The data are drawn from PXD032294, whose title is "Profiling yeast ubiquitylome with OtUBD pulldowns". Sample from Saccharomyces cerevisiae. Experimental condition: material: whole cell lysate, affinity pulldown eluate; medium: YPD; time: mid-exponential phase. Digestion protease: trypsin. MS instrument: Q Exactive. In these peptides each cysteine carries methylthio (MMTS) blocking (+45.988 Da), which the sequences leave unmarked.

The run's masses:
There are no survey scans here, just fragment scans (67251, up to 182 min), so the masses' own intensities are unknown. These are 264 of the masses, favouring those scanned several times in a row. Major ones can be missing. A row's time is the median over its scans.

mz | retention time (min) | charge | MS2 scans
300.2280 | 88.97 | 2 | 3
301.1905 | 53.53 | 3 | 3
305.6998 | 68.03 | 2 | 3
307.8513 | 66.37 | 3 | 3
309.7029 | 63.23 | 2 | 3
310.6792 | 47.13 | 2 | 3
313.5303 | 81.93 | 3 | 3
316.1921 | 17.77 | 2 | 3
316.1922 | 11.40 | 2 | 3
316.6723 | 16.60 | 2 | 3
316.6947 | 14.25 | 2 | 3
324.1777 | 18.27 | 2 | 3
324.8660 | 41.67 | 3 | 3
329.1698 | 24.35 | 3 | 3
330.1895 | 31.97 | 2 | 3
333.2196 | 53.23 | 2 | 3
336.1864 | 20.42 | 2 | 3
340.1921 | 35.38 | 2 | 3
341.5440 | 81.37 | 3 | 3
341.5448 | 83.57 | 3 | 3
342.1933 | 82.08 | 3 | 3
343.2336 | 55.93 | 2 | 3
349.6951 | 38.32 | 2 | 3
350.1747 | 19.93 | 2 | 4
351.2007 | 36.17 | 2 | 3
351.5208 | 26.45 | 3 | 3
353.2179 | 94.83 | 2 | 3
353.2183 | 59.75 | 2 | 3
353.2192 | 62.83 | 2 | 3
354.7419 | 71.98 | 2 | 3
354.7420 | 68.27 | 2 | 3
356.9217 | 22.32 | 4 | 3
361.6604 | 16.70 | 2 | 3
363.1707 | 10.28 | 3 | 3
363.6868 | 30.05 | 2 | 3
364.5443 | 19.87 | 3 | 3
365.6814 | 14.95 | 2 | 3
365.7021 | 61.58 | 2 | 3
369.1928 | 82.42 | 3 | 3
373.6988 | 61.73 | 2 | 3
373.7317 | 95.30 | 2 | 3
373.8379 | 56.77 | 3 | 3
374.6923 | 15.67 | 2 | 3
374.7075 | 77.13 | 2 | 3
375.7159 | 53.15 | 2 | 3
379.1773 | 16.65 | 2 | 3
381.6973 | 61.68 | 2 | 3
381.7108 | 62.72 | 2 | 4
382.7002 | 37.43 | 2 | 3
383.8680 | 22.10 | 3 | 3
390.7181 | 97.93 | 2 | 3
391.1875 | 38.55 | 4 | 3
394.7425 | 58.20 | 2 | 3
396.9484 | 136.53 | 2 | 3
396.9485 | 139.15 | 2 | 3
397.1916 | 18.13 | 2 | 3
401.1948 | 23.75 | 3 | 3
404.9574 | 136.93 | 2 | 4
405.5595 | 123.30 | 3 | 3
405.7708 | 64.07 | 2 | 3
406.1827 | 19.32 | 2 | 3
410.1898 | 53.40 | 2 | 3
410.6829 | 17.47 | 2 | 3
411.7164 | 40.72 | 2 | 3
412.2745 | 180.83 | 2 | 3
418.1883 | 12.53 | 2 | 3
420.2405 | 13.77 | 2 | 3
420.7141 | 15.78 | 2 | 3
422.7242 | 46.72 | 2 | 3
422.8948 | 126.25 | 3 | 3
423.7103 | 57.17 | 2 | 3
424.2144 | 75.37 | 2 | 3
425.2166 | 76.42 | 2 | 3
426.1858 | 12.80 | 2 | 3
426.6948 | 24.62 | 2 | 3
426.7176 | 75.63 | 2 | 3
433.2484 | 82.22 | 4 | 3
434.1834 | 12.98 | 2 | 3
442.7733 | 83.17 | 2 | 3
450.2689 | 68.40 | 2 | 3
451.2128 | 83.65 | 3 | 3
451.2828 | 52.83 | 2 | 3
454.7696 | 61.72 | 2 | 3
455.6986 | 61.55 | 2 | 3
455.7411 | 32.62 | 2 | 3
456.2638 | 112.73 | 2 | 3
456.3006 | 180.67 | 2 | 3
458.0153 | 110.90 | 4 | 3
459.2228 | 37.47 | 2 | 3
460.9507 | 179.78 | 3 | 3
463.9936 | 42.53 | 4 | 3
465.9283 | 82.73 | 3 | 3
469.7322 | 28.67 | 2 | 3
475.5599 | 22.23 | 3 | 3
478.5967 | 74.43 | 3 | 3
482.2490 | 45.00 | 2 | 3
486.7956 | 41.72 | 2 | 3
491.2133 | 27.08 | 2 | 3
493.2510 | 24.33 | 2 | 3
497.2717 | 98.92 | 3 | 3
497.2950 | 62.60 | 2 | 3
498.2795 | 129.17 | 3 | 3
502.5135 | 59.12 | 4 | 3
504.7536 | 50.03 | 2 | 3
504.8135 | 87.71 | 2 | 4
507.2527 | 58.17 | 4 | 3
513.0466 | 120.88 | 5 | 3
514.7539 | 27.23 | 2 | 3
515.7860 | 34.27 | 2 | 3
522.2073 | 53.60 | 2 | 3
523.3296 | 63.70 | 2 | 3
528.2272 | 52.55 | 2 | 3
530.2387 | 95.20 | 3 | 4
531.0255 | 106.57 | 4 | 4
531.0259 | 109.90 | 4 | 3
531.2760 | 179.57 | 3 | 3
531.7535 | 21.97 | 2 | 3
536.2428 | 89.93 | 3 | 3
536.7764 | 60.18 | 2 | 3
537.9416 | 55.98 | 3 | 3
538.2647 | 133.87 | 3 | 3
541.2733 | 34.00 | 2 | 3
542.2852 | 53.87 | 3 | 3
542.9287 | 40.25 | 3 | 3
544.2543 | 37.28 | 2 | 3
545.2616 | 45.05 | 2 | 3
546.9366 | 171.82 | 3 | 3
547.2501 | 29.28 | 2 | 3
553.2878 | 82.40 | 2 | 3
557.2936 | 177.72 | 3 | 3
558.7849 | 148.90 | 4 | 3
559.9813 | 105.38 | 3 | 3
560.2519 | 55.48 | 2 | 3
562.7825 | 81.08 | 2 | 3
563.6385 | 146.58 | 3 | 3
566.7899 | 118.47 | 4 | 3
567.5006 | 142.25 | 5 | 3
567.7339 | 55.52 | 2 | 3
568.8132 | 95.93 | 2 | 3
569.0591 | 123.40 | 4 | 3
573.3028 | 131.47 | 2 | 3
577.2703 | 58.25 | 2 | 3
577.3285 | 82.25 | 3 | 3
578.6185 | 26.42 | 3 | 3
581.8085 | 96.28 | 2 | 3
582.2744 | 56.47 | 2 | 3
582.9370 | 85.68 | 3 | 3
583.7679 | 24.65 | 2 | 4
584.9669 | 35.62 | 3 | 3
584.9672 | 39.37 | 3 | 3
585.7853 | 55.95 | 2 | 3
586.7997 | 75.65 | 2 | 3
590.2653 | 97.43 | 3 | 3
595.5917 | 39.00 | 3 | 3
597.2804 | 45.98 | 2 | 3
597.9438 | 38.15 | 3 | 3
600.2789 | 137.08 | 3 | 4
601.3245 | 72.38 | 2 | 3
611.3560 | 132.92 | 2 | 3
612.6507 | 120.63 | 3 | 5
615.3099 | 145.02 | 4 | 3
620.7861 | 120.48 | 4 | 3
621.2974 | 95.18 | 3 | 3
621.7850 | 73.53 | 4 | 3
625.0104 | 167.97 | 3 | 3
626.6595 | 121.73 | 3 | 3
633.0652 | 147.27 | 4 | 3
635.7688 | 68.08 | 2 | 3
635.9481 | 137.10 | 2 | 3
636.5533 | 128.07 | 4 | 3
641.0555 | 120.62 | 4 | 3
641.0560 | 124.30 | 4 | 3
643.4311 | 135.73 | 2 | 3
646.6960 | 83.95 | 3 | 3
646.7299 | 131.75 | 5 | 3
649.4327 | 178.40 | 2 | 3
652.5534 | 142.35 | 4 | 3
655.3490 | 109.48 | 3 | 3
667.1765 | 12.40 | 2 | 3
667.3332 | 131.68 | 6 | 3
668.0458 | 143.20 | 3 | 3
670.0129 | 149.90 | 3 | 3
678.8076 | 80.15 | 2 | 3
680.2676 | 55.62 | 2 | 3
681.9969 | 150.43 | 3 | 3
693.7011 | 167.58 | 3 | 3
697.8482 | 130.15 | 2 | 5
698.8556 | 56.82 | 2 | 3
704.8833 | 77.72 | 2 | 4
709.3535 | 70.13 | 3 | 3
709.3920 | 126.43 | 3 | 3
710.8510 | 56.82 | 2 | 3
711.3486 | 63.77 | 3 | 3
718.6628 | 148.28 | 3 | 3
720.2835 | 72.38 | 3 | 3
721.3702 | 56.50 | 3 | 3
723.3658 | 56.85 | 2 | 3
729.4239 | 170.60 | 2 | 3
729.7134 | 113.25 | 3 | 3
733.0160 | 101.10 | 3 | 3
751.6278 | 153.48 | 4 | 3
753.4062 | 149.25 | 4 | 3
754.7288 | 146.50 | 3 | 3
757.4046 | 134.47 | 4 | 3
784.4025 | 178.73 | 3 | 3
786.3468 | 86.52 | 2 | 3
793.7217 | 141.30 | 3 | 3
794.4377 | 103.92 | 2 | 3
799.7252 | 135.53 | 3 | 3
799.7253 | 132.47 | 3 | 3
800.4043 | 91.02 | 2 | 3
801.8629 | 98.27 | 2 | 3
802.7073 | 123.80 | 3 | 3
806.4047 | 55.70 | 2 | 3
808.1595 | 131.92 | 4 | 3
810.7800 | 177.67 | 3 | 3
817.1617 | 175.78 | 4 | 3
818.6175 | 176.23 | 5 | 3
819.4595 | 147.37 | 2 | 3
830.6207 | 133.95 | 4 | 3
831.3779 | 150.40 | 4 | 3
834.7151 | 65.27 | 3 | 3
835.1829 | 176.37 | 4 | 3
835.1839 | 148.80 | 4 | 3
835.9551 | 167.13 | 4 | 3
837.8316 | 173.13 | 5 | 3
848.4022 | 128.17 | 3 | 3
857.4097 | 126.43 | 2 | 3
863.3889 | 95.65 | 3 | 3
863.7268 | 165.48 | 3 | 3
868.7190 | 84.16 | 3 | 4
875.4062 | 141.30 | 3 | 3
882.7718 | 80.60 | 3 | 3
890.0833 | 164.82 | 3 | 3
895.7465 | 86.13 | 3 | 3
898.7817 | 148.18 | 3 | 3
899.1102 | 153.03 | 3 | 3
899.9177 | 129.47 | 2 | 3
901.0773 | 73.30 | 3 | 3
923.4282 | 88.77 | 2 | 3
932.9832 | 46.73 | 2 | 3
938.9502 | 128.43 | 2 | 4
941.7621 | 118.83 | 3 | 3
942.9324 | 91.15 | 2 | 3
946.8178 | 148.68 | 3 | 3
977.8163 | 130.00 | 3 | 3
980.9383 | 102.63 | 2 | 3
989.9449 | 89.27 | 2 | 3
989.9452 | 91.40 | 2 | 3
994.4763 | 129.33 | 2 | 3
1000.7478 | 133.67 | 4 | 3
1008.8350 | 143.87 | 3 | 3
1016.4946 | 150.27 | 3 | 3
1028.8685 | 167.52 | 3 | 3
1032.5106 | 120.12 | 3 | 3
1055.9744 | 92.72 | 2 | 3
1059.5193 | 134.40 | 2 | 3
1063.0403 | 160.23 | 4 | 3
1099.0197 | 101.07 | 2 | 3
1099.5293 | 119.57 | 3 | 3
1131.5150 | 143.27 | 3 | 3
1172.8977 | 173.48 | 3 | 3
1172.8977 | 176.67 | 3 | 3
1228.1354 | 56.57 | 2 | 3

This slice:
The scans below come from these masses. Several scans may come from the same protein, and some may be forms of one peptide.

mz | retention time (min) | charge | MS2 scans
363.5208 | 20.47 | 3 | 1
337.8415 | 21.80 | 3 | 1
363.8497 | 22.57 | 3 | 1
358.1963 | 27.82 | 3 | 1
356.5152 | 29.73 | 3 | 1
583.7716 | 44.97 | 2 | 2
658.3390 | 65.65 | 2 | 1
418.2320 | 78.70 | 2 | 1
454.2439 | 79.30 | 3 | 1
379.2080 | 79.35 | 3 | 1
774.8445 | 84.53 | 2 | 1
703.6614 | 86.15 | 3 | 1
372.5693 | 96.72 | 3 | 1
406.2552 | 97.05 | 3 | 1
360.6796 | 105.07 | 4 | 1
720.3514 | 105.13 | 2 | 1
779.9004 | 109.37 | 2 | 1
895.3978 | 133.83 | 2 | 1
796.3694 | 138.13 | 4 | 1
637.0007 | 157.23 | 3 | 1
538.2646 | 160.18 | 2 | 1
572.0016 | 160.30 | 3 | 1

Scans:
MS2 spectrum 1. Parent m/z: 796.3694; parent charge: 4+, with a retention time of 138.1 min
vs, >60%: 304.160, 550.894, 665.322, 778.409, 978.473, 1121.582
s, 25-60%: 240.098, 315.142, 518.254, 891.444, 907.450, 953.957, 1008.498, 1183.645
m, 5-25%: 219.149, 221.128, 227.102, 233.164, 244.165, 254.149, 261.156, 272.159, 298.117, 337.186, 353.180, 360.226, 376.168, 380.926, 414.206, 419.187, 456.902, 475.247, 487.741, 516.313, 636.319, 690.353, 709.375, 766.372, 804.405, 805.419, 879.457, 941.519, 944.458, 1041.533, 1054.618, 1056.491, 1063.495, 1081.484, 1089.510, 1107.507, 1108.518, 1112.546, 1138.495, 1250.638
Best candidate: DGFKEIHFFGDKTM(ox)VGGNDYEIFVDER isolated at M+1
Probability: 85%
Other possibilities: DGFKEIHFFGDKTM(ox)VGGN(deam)DYEIFVDER, 5%
The 1 Da shift has two readings: isotope or deamidation.
What each peak is, taking the likeliest candidate: [(304.16, "y2"), (419.19, "y3"), (518.25, "y4"), (665.32, "y5"), (778.41, "y6"), (907.45, "y7"), (690.35, "b6"), (414.21, "b7++"), (487.74, "b8++"), (1056.49, "b19++"), (360.23, "IFV internal")]

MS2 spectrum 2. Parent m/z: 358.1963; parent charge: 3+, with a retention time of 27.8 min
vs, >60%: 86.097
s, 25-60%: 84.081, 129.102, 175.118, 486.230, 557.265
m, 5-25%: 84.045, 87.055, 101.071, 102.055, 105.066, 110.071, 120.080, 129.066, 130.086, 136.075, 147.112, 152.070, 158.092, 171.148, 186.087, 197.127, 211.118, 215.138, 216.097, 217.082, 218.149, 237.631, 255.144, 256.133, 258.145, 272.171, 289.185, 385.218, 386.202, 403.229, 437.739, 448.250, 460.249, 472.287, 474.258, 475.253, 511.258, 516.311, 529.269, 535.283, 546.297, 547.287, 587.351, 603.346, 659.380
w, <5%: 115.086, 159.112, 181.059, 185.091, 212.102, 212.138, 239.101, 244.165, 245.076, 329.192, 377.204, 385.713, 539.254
Best candidate: AREEALNAAK
Probability: 99%
What each peak is: [(147.11, "y1"), (218.15, "y2"), (289.19, "y3"), (403.23, "y4"), (516.31, "y5"), (587.35, "y6"), (486.23, "b4"), (557.27, "b5"), (129.10, "y1-H2O"), (130.09, "y1-NH3"), (385.22, "y4-H2O"), (386.20, "y4-NH3"), (211.12, "b2-NH3"), (539.25, "b5-H2O"), (329.19, "a3"), (529.27, "a5"), (84.05, "imm(E-H2O)"), (84.08, "imm(K-NH3)"), (86.10, "imm(L/I)"), (87.06, "imm(N)"), (102.06, "imm(E)")]

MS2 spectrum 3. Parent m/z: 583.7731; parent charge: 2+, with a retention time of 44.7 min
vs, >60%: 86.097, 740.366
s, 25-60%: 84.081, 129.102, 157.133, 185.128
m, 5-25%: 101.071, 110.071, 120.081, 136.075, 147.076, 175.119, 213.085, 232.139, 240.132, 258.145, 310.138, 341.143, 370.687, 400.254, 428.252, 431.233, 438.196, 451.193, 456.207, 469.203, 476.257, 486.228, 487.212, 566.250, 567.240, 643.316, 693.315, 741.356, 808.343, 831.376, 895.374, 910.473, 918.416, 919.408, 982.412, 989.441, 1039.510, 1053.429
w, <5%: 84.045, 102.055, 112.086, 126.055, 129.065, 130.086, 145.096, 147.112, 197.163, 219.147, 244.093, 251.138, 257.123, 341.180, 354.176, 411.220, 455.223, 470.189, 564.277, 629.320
Best candidate: IASSDELM(ox)ER
Probability: 99%
What each peak is: [(175.12, "y1"), (451.19, "y3"), (564.28, "y4"), (693.32, "y5"), (808.34, "y6"), (895.37, "y7"), (982.41, "y8"), (1053.43, "y9"), (185.13, "b2"), (629.32, "y5-CH4SO"), (831.38, "y7-CH4SO"), (989.44, "y9-CH4SO"), (341.18, "b4-H2O"), (456.21, "b5-H2O"), (157.13, "a2"), (84.05, "imm(E-H2O)"), (86.10, "imm(L/I)"), (102.06, "imm(E)"), (112.09, "imm(R-NH3)")]

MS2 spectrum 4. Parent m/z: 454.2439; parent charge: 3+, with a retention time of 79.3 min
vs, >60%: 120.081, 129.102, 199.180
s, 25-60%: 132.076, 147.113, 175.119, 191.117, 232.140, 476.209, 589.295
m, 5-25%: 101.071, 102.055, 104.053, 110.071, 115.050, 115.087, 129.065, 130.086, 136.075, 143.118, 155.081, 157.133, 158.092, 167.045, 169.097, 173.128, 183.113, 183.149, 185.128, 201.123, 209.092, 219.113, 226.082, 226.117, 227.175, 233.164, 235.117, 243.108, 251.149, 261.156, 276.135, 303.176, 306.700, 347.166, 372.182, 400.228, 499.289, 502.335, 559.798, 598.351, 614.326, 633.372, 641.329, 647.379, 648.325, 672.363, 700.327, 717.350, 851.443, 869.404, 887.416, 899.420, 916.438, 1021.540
Best candidate: NQPGLSMMLNKK
Probability: 90%
What each peak is: [(147.11, "y1"), (502.34, "y4"), (633.37, "y5"), (851.44, "y7"), (1021.54, "y9"), (559.80, "y10++"), (243.11, "b2"), (129.10, "y1-H2O"), (130.09, "y1-NH3"), (226.08, "b2-NH3"), (101.07, "imm(Q)"), (104.05, "imm(M)")]

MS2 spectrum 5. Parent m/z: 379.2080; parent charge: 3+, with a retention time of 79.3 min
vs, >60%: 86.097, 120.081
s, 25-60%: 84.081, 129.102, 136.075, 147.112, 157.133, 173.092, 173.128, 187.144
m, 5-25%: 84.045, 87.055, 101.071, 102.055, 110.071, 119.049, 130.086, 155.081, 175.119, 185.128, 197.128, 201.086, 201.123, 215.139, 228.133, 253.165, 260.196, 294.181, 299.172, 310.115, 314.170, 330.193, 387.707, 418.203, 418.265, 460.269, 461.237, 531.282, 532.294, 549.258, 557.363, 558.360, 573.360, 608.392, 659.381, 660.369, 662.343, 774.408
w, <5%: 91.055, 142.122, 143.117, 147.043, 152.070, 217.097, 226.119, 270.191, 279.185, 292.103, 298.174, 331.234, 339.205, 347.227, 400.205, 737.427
Best candidate: TIFDKLNER
Probability: 99%
What each peak is: [(175.12, "y1"), (418.20, "y3"), (531.28, "y4"), (659.38, "y5"), (330.19, "y5++"), (774.41, "y6"), (387.71, "y6++"), (461.24, "y7++"), (215.14, "b2"), (197.13, "b2-H2O"), (187.14, "a2"), (84.05, "imm(E-H2O)"), (84.08, "imm(K-NH3)"), (86.10, "imm(L/I)"), (87.06, "imm(N)"), (102.06, "imm(E)"), (120.08, "imm(F)")]

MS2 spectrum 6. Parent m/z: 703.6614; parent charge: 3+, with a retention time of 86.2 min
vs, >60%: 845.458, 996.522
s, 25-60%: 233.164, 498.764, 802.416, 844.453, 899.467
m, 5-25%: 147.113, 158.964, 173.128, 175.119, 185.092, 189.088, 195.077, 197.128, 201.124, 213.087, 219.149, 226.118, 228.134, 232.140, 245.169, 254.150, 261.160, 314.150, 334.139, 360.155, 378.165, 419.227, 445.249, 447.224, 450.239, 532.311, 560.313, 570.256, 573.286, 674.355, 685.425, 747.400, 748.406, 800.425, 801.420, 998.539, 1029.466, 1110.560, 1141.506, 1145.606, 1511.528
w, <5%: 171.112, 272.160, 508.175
Best candidate: ETFLSASDM(ox)NPPQNSQLGR isolated at M+1
Probability: 98%
What each peak is: [(175.12, "y1"), (232.14, "y2"), (560.31, "y5"), (674.36, "y6"), (802.42, "y7"), (899.47, "y8"), (450.24, "y8++"), (996.52, "y9"), (498.76, "y9++"), (1110.56, "y10"), (378.17, "b3"), (213.09, "b2-H2O"), (360.16, "b3-H2O"), (254.15, "LSA-H2O internal"), (272.16, "LSA internal"), (419.23, "FLSA internal")]

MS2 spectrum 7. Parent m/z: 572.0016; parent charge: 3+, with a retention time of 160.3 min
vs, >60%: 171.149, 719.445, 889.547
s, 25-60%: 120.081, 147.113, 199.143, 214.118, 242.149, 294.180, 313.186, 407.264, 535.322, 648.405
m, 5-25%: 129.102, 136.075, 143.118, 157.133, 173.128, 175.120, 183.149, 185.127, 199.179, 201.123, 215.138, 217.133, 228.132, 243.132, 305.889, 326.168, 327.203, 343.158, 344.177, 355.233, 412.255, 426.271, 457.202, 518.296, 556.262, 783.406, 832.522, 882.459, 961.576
Best candidate: VVVNLNDAGLALQLFK
Probability: 99%
What each peak is: [(147.11, "y1"), (294.18, "y2"), (407.26, "y3"), (535.32, "y4"), (648.41, "y5"), (719.45, "y6"), (832.52, "y7"), (889.55, "y8"), (199.14, "b2"), (412.26, "b4"), (882.46, "b9"), (129.10, "y1-H2O"), (518.30, "y4-NH3"), (171.15, "a2"), (157.13, "LA-CO internal"), (185.13, "LA internal"), (214.12, "VN internal"), (228.13, "NL internal"), (242.15, "LQ internal"), (313.19, "VVN internal"), (327.20, "VNL internal"), (343.16, "LND internal"), (355.23, "LQL internal"), (426.27, "VVNL internal"), (457.20, "NLND internal"), (120.08, "imm(F)")]

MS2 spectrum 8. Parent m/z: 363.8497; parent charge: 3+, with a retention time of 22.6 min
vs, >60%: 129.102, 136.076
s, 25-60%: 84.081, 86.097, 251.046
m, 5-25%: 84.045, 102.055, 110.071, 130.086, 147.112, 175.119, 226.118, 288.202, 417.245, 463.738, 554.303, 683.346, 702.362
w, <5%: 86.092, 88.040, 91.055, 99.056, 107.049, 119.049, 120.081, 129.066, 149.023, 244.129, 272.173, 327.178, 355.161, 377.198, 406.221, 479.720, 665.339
Best candidate: YDKEHQ(deam)IR
Probability: 99%
What each peak is: [(175.12, "y1"), (288.20, "y2"), (417.25, "y3"), (554.30, "y4"), (683.35, "y5"), (406.22, "y6++"), (463.74, "y7++"), (665.34, "y5-H2O"), (244.13, "DK internal"), (84.05, "imm(E-H2O)"), (84.08, "imm(K-NH3)"), (86.10, "imm(L/I)"), (88.04, "imm(D)"), (102.06, "imm(E)"), (110.07, "imm(H)"), (136.08, "imm(Y)")]

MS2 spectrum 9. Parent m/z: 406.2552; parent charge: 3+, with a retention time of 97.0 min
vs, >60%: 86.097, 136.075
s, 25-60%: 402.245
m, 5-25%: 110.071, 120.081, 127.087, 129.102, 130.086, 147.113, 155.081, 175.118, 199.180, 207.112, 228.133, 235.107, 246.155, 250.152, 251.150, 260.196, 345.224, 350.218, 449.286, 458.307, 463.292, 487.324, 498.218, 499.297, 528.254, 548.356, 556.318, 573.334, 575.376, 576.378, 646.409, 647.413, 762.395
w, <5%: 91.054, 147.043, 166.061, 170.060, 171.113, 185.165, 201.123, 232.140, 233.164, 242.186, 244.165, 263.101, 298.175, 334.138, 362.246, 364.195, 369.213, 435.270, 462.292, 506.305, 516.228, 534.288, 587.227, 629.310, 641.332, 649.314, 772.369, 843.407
Best candidate: IHVVVIGPGLGR
Probability: 99%
What each peak is: [(175.12, "y1"), (232.14, "y2"), (345.22, "y3"), (402.25, "y4"), (499.30, "y5"), (250.15, "y5++"), (556.32, "y6"), (251.15, "b2"), (350.22, "b3"), (449.29, "b4"), (548.36, "b5"), (127.09, "GP-CO internal"), (155.08, "GP internal"), (171.11, "IG internal"), (228.13, "GLG internal"), (435.27, "HVVV internal"), (86.10, "imm(L/I)"), (110.07, "imm(H)")]

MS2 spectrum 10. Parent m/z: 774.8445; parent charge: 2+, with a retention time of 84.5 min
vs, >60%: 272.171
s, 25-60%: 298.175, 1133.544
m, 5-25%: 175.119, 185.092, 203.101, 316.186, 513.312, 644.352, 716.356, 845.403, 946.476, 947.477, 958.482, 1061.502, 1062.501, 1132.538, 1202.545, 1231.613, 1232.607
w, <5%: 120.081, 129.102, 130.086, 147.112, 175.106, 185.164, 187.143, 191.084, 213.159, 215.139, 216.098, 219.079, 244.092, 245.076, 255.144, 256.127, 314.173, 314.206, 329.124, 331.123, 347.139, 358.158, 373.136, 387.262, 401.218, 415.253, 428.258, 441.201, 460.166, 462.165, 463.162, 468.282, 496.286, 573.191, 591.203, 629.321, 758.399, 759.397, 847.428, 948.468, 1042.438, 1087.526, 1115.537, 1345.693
Best candidate: MSQDEIESIEDPR
Probability: 99%
What each peak is: [(175.12, "y1"), (272.17, "y2"), (629.32, "y5"), (716.36, "y6"), (845.40, "y7"), (958.48, "y8"), (1087.53, "y9"), (1202.55, "y10"), (219.08, "b2"), (347.14, "b3"), (462.17, "b4"), (591.20, "b5"), (255.14, "y2-NH3"), (329.12, "b3-H2O"), (573.19, "b5-H2O"), (191.08, "a2"), (331.12, "SQD internal"), (358.16, "DEI internal"), (373.14, "QDE internal"), (460.17, "SQDE internal")]

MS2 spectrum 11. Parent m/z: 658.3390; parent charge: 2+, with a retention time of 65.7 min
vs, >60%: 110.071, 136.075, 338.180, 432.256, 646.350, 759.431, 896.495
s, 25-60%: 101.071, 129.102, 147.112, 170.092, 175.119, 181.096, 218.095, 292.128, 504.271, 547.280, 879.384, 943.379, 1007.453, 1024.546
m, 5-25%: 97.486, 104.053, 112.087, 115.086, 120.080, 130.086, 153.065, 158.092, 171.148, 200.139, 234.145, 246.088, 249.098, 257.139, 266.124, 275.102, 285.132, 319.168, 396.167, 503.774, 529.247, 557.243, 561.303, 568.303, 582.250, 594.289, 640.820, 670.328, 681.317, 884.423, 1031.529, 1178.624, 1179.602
Best candidate: YQQHIVDLSGR
Probability: 99%
What each peak is: [(175.12, "y1"), (319.17, "y3"), (432.26, "y4"), (547.28, "y5"), (646.35, "y6"), (759.43, "y7"), (896.50, "y8"), (1024.55, "y9"), (292.13, "b2"), (557.24, "b4"), (670.33, "b5"), (884.42, "b7"), (158.09, "y1-NH3"), (503.77, "y9-H2O++"), (504.27, "y9-NH3++"), (275.10, "b2-NH3"), (529.25, "a4"), (266.12, "QH internal"), (101.07, "imm(Q)"), (110.07, "imm(H)"), (112.09, "imm(R-NH3)"), (136.08, "imm(Y)")]

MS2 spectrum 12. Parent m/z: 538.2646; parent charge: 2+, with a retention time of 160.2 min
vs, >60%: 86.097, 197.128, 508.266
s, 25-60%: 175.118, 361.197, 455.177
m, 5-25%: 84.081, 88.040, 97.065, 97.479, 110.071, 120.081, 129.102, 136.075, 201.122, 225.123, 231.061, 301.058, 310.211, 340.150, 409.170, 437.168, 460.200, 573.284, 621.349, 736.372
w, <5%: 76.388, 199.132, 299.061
Best candidate: (pyro)-QLDDLFWR
Probability: 99%
What each peak is: [(175.12, "y1"), (361.20, "y2"), (508.27, "y3"), (621.35, "y4"), (736.37, "y5"), (225.12, "b2"), (340.15, "b3"), (455.18, "b4"), (437.17, "b4-H2O"), (197.13, "a2"), (231.06, "DD internal"), (86.10, "imm(L/I)"), (88.04, "imm(D)"), (120.08, "imm(F)")]

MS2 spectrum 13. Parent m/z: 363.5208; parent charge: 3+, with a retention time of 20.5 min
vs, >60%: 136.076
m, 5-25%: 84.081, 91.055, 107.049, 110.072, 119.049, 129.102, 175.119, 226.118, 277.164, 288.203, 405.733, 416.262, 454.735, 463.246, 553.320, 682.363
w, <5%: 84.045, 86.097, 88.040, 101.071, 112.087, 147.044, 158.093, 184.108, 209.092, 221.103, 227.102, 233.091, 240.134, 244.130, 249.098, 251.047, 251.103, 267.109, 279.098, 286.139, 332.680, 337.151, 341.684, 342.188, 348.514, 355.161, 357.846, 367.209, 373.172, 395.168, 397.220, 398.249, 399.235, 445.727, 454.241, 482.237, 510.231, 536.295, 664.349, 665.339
Compared with scan 8, this peptide measures about 0.99 Da lighter. Shared peaks include that scan's y1 and y2. Shifted by that mass, divided by the ion's charge: scan 8's y3 to 416.26, y4 to 553.32, y5 to 682.36, y6++ to 405.73, y7++ to 463.25.
Best candidate: YDKEHQIR
Probability: 99%
What each peak is: [(175.12, "y1"), (288.20, "y2"), (416.26, "y3"), (553.32, "y4"), (277.16, "y4++"), (682.36, "y5"), (341.68, "y5++"), (405.73, "y6++"), (463.25, "y7++"), (279.10, "b2"), (337.15, "b5++"), (158.09, "y1-NH3"), (398.25, "y3-H2O"), (399.24, "y3-NH3"), (536.30, "y4-NH3"), (664.35, "y5-H2O"), (665.34, "y5-NH3"), (332.68, "y5-H2O++"), (397.22, "y6-NH3++"), (454.24, "y7-H2O++"), (454.74, "y7-NH3++"), (251.10, "a2"), (357.85, "precursor-NH3+++"), (244.13, "DK internal"), (249.10, "EH-H2O internal"), (267.11, "EH internal"), (355.16, "DKE-H2O internal"), (373.17, "DKE internal"), (395.17, "EHQ internal"), (510.23, "DKEH internal"), (84.05, "imm(E-H2O)"), (84.08, "imm(K-NH3)"), (86.10, "imm(L/I)"), (88.04, "imm(D)"), (101.07, "imm(Q)"), (110.07, "imm(H)"), (112.09, "imm(R-NH3)"), (136.08, "imm(Y)")]

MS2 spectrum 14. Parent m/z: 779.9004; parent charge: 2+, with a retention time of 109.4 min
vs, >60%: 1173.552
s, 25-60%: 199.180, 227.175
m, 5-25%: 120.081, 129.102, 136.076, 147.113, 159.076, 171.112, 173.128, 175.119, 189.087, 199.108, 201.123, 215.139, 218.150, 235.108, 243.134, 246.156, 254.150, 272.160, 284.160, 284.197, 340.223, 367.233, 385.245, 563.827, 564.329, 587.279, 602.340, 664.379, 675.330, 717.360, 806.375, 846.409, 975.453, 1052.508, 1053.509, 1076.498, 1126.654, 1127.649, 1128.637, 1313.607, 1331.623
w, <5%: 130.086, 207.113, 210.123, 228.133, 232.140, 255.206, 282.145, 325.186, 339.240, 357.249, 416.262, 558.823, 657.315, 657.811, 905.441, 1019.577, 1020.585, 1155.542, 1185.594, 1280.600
Best candidate: no confident match

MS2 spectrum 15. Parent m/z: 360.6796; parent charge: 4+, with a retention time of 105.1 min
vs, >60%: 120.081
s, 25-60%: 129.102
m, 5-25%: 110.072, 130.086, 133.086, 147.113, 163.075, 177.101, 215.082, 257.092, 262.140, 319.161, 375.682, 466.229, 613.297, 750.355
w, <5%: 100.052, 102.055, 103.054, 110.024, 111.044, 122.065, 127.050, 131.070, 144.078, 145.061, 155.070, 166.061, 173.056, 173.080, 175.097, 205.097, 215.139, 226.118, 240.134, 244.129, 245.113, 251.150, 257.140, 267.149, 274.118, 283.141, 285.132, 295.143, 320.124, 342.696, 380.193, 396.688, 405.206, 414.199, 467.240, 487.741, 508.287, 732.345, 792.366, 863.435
Best candidate: DGFKEIHFFGDK
Probability: 99%
What each peak is: [(147.11, "y1"), (262.14, "y2"), (319.16, "y3"), (466.23, "y4"), (613.30, "y5"), (750.36, "y6"), (375.68, "y6++"), (863.44, "y7"), (173.06, "b2"), (320.12, "b3"), (487.74, "b8++"), (129.10, "y1-H2O"), (130.09, "y1-NH3"), (244.13, "y2-H2O"), (245.11, "y2-NH3"), (732.35, "y6-H2O"), (145.06, "a2"), (177.10, "GF-CO internal"), (205.10, "GF internal"), (251.15, "IH internal"), (257.14, "HF-CO internal"), (267.15, "FF-CO internal"), (285.13, "HF internal"), (295.14, "FF internal"), (380.19, "EIH internal"), (508.29, "KEIH internal"), (102.06, "imm(E)"), (110.07, "imm(H)"), (120.08, "imm(F)")]

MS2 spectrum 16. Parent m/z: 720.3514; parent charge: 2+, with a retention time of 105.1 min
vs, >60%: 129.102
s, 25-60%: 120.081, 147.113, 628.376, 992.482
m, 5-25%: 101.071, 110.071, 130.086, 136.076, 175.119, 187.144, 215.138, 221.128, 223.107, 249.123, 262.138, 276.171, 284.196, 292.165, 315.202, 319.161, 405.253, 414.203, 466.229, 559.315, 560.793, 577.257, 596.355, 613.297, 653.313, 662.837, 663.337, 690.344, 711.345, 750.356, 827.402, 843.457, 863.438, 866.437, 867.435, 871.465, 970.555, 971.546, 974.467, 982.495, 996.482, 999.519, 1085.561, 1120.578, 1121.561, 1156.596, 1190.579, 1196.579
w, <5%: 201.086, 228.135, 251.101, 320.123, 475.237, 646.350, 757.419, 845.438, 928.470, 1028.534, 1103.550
Same neutral mass as scan 15, at another charge and at about the same time. The peaks in common include that scan's b3, y1, y2, y3, y4, y5, y6 and y7.
Best candidate: DGFKEIHFFGDK
Probability: 99%
What each peak is: [(147.11, "y1"), (262.14, "y2"), (319.16, "y3"), (466.23, "y4"), (613.30, "y5"), (750.36, "y6"), (863.44, "y7"), (992.48, "y8"), (1120.58, "y9"), (560.79, "y9++"), (662.84, "y11++"), (320.12, "b3"), (577.26, "b5"), (690.34, "b6"), (827.40, "b7"), (414.20, "b7++"), (974.47, "b8"), (129.10, "y1-H2O"), (130.09, "y1-NH3"), (711.35, "precursor-H2O++"), (276.17, "FK internal"), (110.07, "imm(H)"), (120.08, "imm(F)"), (663.34, "y11++ iso1")]

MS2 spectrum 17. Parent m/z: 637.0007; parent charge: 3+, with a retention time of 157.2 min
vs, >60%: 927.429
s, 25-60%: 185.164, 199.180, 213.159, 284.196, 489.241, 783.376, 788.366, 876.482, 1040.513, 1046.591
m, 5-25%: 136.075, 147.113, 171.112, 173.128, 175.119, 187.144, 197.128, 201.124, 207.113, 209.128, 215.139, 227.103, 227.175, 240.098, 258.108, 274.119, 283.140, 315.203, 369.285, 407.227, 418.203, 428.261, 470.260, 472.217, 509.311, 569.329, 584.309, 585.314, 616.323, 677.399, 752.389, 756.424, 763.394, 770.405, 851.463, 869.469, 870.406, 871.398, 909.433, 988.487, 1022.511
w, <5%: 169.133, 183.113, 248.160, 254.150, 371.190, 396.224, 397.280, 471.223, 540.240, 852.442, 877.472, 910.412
Best candidate: VIEQVNSVIGSFFANER
Probability: 99%
What each peak is: [(175.12, "y1"), (418.20, "y3"), (489.24, "y4"), (783.38, "y6"), (870.41, "y7"), (927.43, "y8"), (1040.51, "y9"), (213.16, "b2"), (470.26, "b4"), (569.33, "b5"), (770.41, "b7"), (869.47, "b8"), (472.22, "y4-NH3"), (910.41, "y8-NH3"), (1022.51, "y9-H2O"), (752.39, "b7-H2O"), (851.46, "b8-H2O"), (852.44, "b8-NH3"), (185.16, "a2"), (171.11, "IG internal"), (240.10, "EQ-H2O internal"), (258.11, "EQ internal"), (371.19, "IEQ internal")]

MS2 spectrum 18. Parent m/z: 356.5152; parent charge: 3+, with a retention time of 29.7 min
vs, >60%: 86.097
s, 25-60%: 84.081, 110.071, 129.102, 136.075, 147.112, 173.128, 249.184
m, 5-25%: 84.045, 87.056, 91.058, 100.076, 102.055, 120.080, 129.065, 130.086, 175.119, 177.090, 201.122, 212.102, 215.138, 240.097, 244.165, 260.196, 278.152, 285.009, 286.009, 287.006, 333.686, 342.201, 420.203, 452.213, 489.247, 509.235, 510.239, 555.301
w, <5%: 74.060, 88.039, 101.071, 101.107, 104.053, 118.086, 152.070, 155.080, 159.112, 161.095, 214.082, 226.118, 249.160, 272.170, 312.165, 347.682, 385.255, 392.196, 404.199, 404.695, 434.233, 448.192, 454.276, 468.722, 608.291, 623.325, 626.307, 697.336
Best candidate: LEQAHPNMK
Probability: 99%
What each peak is: [(147.11, "y1"), (74.06, "y1++"), (278.15, "y2"), (392.20, "y3"), (489.25, "y4"), (626.31, "y5"), (697.34, "y6"), (129.10, "y1-H2O"), (130.09, "y1-NH3"), (404.70, "y7-NH3++"), (468.72, "y8-H2O++"), (452.21, "b8-H2O++"), (215.14, "a2"), (84.05, "imm(E-H2O)"), (84.08, "imm(K-NH3)"), (86.10, "imm(L/I)"), (87.06, "imm(N)"), (101.07, "imm(Q)"), (101.11, "imm(K)"), (102.06, "imm(E)"), (104.05, "imm(M)"), (110.07, "imm(H)")]

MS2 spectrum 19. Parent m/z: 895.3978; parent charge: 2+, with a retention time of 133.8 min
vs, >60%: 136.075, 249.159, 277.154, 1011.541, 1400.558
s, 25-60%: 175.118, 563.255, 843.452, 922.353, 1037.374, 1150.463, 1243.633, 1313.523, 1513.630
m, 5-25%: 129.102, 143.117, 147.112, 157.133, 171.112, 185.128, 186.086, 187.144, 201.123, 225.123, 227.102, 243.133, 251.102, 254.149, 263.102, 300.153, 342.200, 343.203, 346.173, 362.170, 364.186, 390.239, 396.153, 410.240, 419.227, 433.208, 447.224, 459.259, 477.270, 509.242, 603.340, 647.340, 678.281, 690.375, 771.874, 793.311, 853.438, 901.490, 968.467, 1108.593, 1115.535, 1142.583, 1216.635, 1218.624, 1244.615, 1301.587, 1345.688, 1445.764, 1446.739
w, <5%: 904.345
Best candidate: YLISYIDEDDWSDR
Probability: 99%
What each peak is: [(175.12, "y1"), (563.26, "y4"), (678.28, "y5"), (793.31, "y6"), (922.35, "y7"), (1037.37, "y8"), (1150.46, "y9"), (1313.52, "y10"), (1400.56, "y11"), (1513.63, "y12"), (277.15, "b2"), (390.24, "b3"), (477.27, "b4"), (904.35, "y7-H2O"), (459.26, "b4-H2O"), (249.16, "a2"), (201.12, "IS internal"), (251.10, "SY internal"), (346.17, "ISY-H2O internal"), (364.19, "ISY internal"), (136.08, "imm(Y)")]

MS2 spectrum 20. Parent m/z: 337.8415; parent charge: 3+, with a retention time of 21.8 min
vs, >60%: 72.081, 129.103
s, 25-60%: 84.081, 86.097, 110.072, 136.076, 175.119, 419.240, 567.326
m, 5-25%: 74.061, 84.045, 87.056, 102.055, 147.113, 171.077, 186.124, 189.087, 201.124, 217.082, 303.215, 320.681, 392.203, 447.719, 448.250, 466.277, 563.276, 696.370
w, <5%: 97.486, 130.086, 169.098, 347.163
Best candidate: VESETYKR
Probability: 98%
What each peak is: [(175.12, "y1"), (303.22, "y2"), (466.28, "y3"), (567.33, "y4"), (696.37, "y5"), (392.20, "y6++"), (447.72, "y7-H2O++"), (201.12, "a2"), (189.09, "ES-CO internal"), (217.08, "ES internal"), (72.08, "imm(V)"), (74.06, "imm(T)"), (84.05, "imm(E-H2O)"), (84.08, "imm(K-NH3)"), (102.06, "imm(E)"), (136.08, "imm(Y)")]

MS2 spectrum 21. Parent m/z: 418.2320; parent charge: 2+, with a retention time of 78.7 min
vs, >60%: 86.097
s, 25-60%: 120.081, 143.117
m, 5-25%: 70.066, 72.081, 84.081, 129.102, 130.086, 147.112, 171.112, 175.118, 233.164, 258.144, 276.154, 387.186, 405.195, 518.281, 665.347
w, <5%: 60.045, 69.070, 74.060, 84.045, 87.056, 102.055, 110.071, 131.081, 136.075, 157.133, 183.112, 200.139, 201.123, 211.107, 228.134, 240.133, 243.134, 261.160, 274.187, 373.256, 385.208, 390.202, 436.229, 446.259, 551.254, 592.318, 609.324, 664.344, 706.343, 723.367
Best candidate: GLFIEEK
Probability: 99%
What each peak is: [(147.11, "y1"), (276.15, "y2"), (405.20, "y3"), (518.28, "y4"), (665.35, "y5"), (171.11, "b2"), (129.10, "y1-H2O"), (130.09, "y1-NH3"), (258.14, "y2-H2O"), (387.19, "y3-H2O"), (143.12, "a2"), (233.16, "LF-CO internal"), (243.13, "IE internal"), (261.16, "LF internal"), (390.20, "FIE internal"), (84.05, "imm(E-H2O)"), (84.08, "imm(K-NH3)"), (86.10, "imm(L/I)"), (102.06, "imm(E)"), (120.08, "imm(F)")]

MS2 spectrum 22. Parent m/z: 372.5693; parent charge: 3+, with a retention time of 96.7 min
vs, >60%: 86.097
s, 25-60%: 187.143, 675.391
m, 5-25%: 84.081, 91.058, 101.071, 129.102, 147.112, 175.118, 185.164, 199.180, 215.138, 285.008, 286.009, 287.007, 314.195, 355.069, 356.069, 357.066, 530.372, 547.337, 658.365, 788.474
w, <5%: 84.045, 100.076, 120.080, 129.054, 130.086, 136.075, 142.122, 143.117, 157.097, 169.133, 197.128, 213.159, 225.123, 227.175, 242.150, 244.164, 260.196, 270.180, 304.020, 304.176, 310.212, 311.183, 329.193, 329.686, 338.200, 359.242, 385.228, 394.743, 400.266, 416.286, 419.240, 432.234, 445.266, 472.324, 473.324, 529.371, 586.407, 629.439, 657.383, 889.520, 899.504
Best candidate: LLTLQFRPK
Probability: 99%
What each peak is: [(147.11, "y1"), (244.16, "y2"), (400.27, "y3"), (547.34, "y4"), (675.39, "y5"), (338.20, "y5++"), (788.47, "y6"), (394.74, "y6++"), (889.52, "y7"), (445.27, "y7++"), (227.18, "b2"), (129.10, "y1-H2O"), (130.09, "y1-NH3"), (658.37, "y5-NH3"), (329.69, "y5-NH3++"), (310.21, "b3-H2O"), (199.18, "a2"), (187.14, "LT-CO internal"), (197.13, "LT-H2O internal"), (215.14, "LT internal"), (242.15, "LQ internal"), (304.18, "FR internal"), (432.23, "QFR internal"), (84.05, "imm(Q-NH3)"), (84.08, "imm(K-NH3)"), (86.10, "imm(L/I)"), (101.07, "imm(Q)"), (120.08, "imm(F)")]

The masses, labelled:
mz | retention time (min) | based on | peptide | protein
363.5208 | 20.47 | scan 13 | YDKEHQIR | SEC53
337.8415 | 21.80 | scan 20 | VESETYKR | RIA1
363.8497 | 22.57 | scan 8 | YDKEHQ(deam)IR | SEC53
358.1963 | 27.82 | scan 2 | AREEALNAAK | RIA1
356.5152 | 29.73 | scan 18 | LEQAHPNMK | MAK21
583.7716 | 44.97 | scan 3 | IASSDELM(ox)ER | RIA1
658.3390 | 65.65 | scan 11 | YQQHIVDLSGR | RIA1
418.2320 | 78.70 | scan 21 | GLFIEEK | RIA1
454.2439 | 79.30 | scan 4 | NQPGLSMMLNKK | MAK21
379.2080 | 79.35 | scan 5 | TIFDKLNER | YOS9
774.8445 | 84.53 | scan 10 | MSQDEIESIEDPR | RIA1
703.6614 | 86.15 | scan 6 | ETFLSASDM(ox)NPPQNSQLGR isolated at M+1 | RIA1
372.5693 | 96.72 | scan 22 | LLTLQFRPK | YLR419W
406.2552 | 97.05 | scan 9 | IHVVVIGPGLGR | NNR2
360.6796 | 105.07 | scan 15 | DGFKEIHFFGDK | SEC53
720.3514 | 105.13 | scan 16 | DGFKEIHFFGDK | SEC53
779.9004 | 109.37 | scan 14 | unlabelled | -
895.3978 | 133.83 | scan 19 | YLISYIDEDDWSDR | YOS9
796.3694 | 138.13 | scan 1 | DGFKEIHFFGDKTM(ox)VGGNDYEIFVDER isolated at M+1 | SEC53
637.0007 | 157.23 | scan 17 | VIEQVNSVIGSFFANER | RIA1
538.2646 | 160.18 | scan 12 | (pyro)-QLDDLFWR | RIA1
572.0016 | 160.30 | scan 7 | VVVNLNDAGLALQLFK | RPN2

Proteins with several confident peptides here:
- Scans 1, 8, 13, 15 and 16: 3 peptides of Phosphomannomutase (SEC53, P07283). These scans cover residues 154-161 and 206-232 of its 254 residues.
- Scans 2, 3, 6, 10, 11, 12, 17, 20 and 21: 9 peptides of Ribosome assembly protein 1 (RIA1, P53893). These scans cover residues 4-11, 179-203, 428-437, 441-450, 755-773, 928-951 and 1090-1096 of its 1110 residues.
- Scans 4 and 18: 2 peptides of Ribosome biogenesis protein MAK21 (MAK21, Q12176). These scans cover residues 346-357 and 438-446 of its 1025 residues.
- Scans 5 and 19: 2 peptides of Protein OS-9 homolog (YOS9, Q99220). These scans cover residues 35-48 and 108-116 of its 542 residues.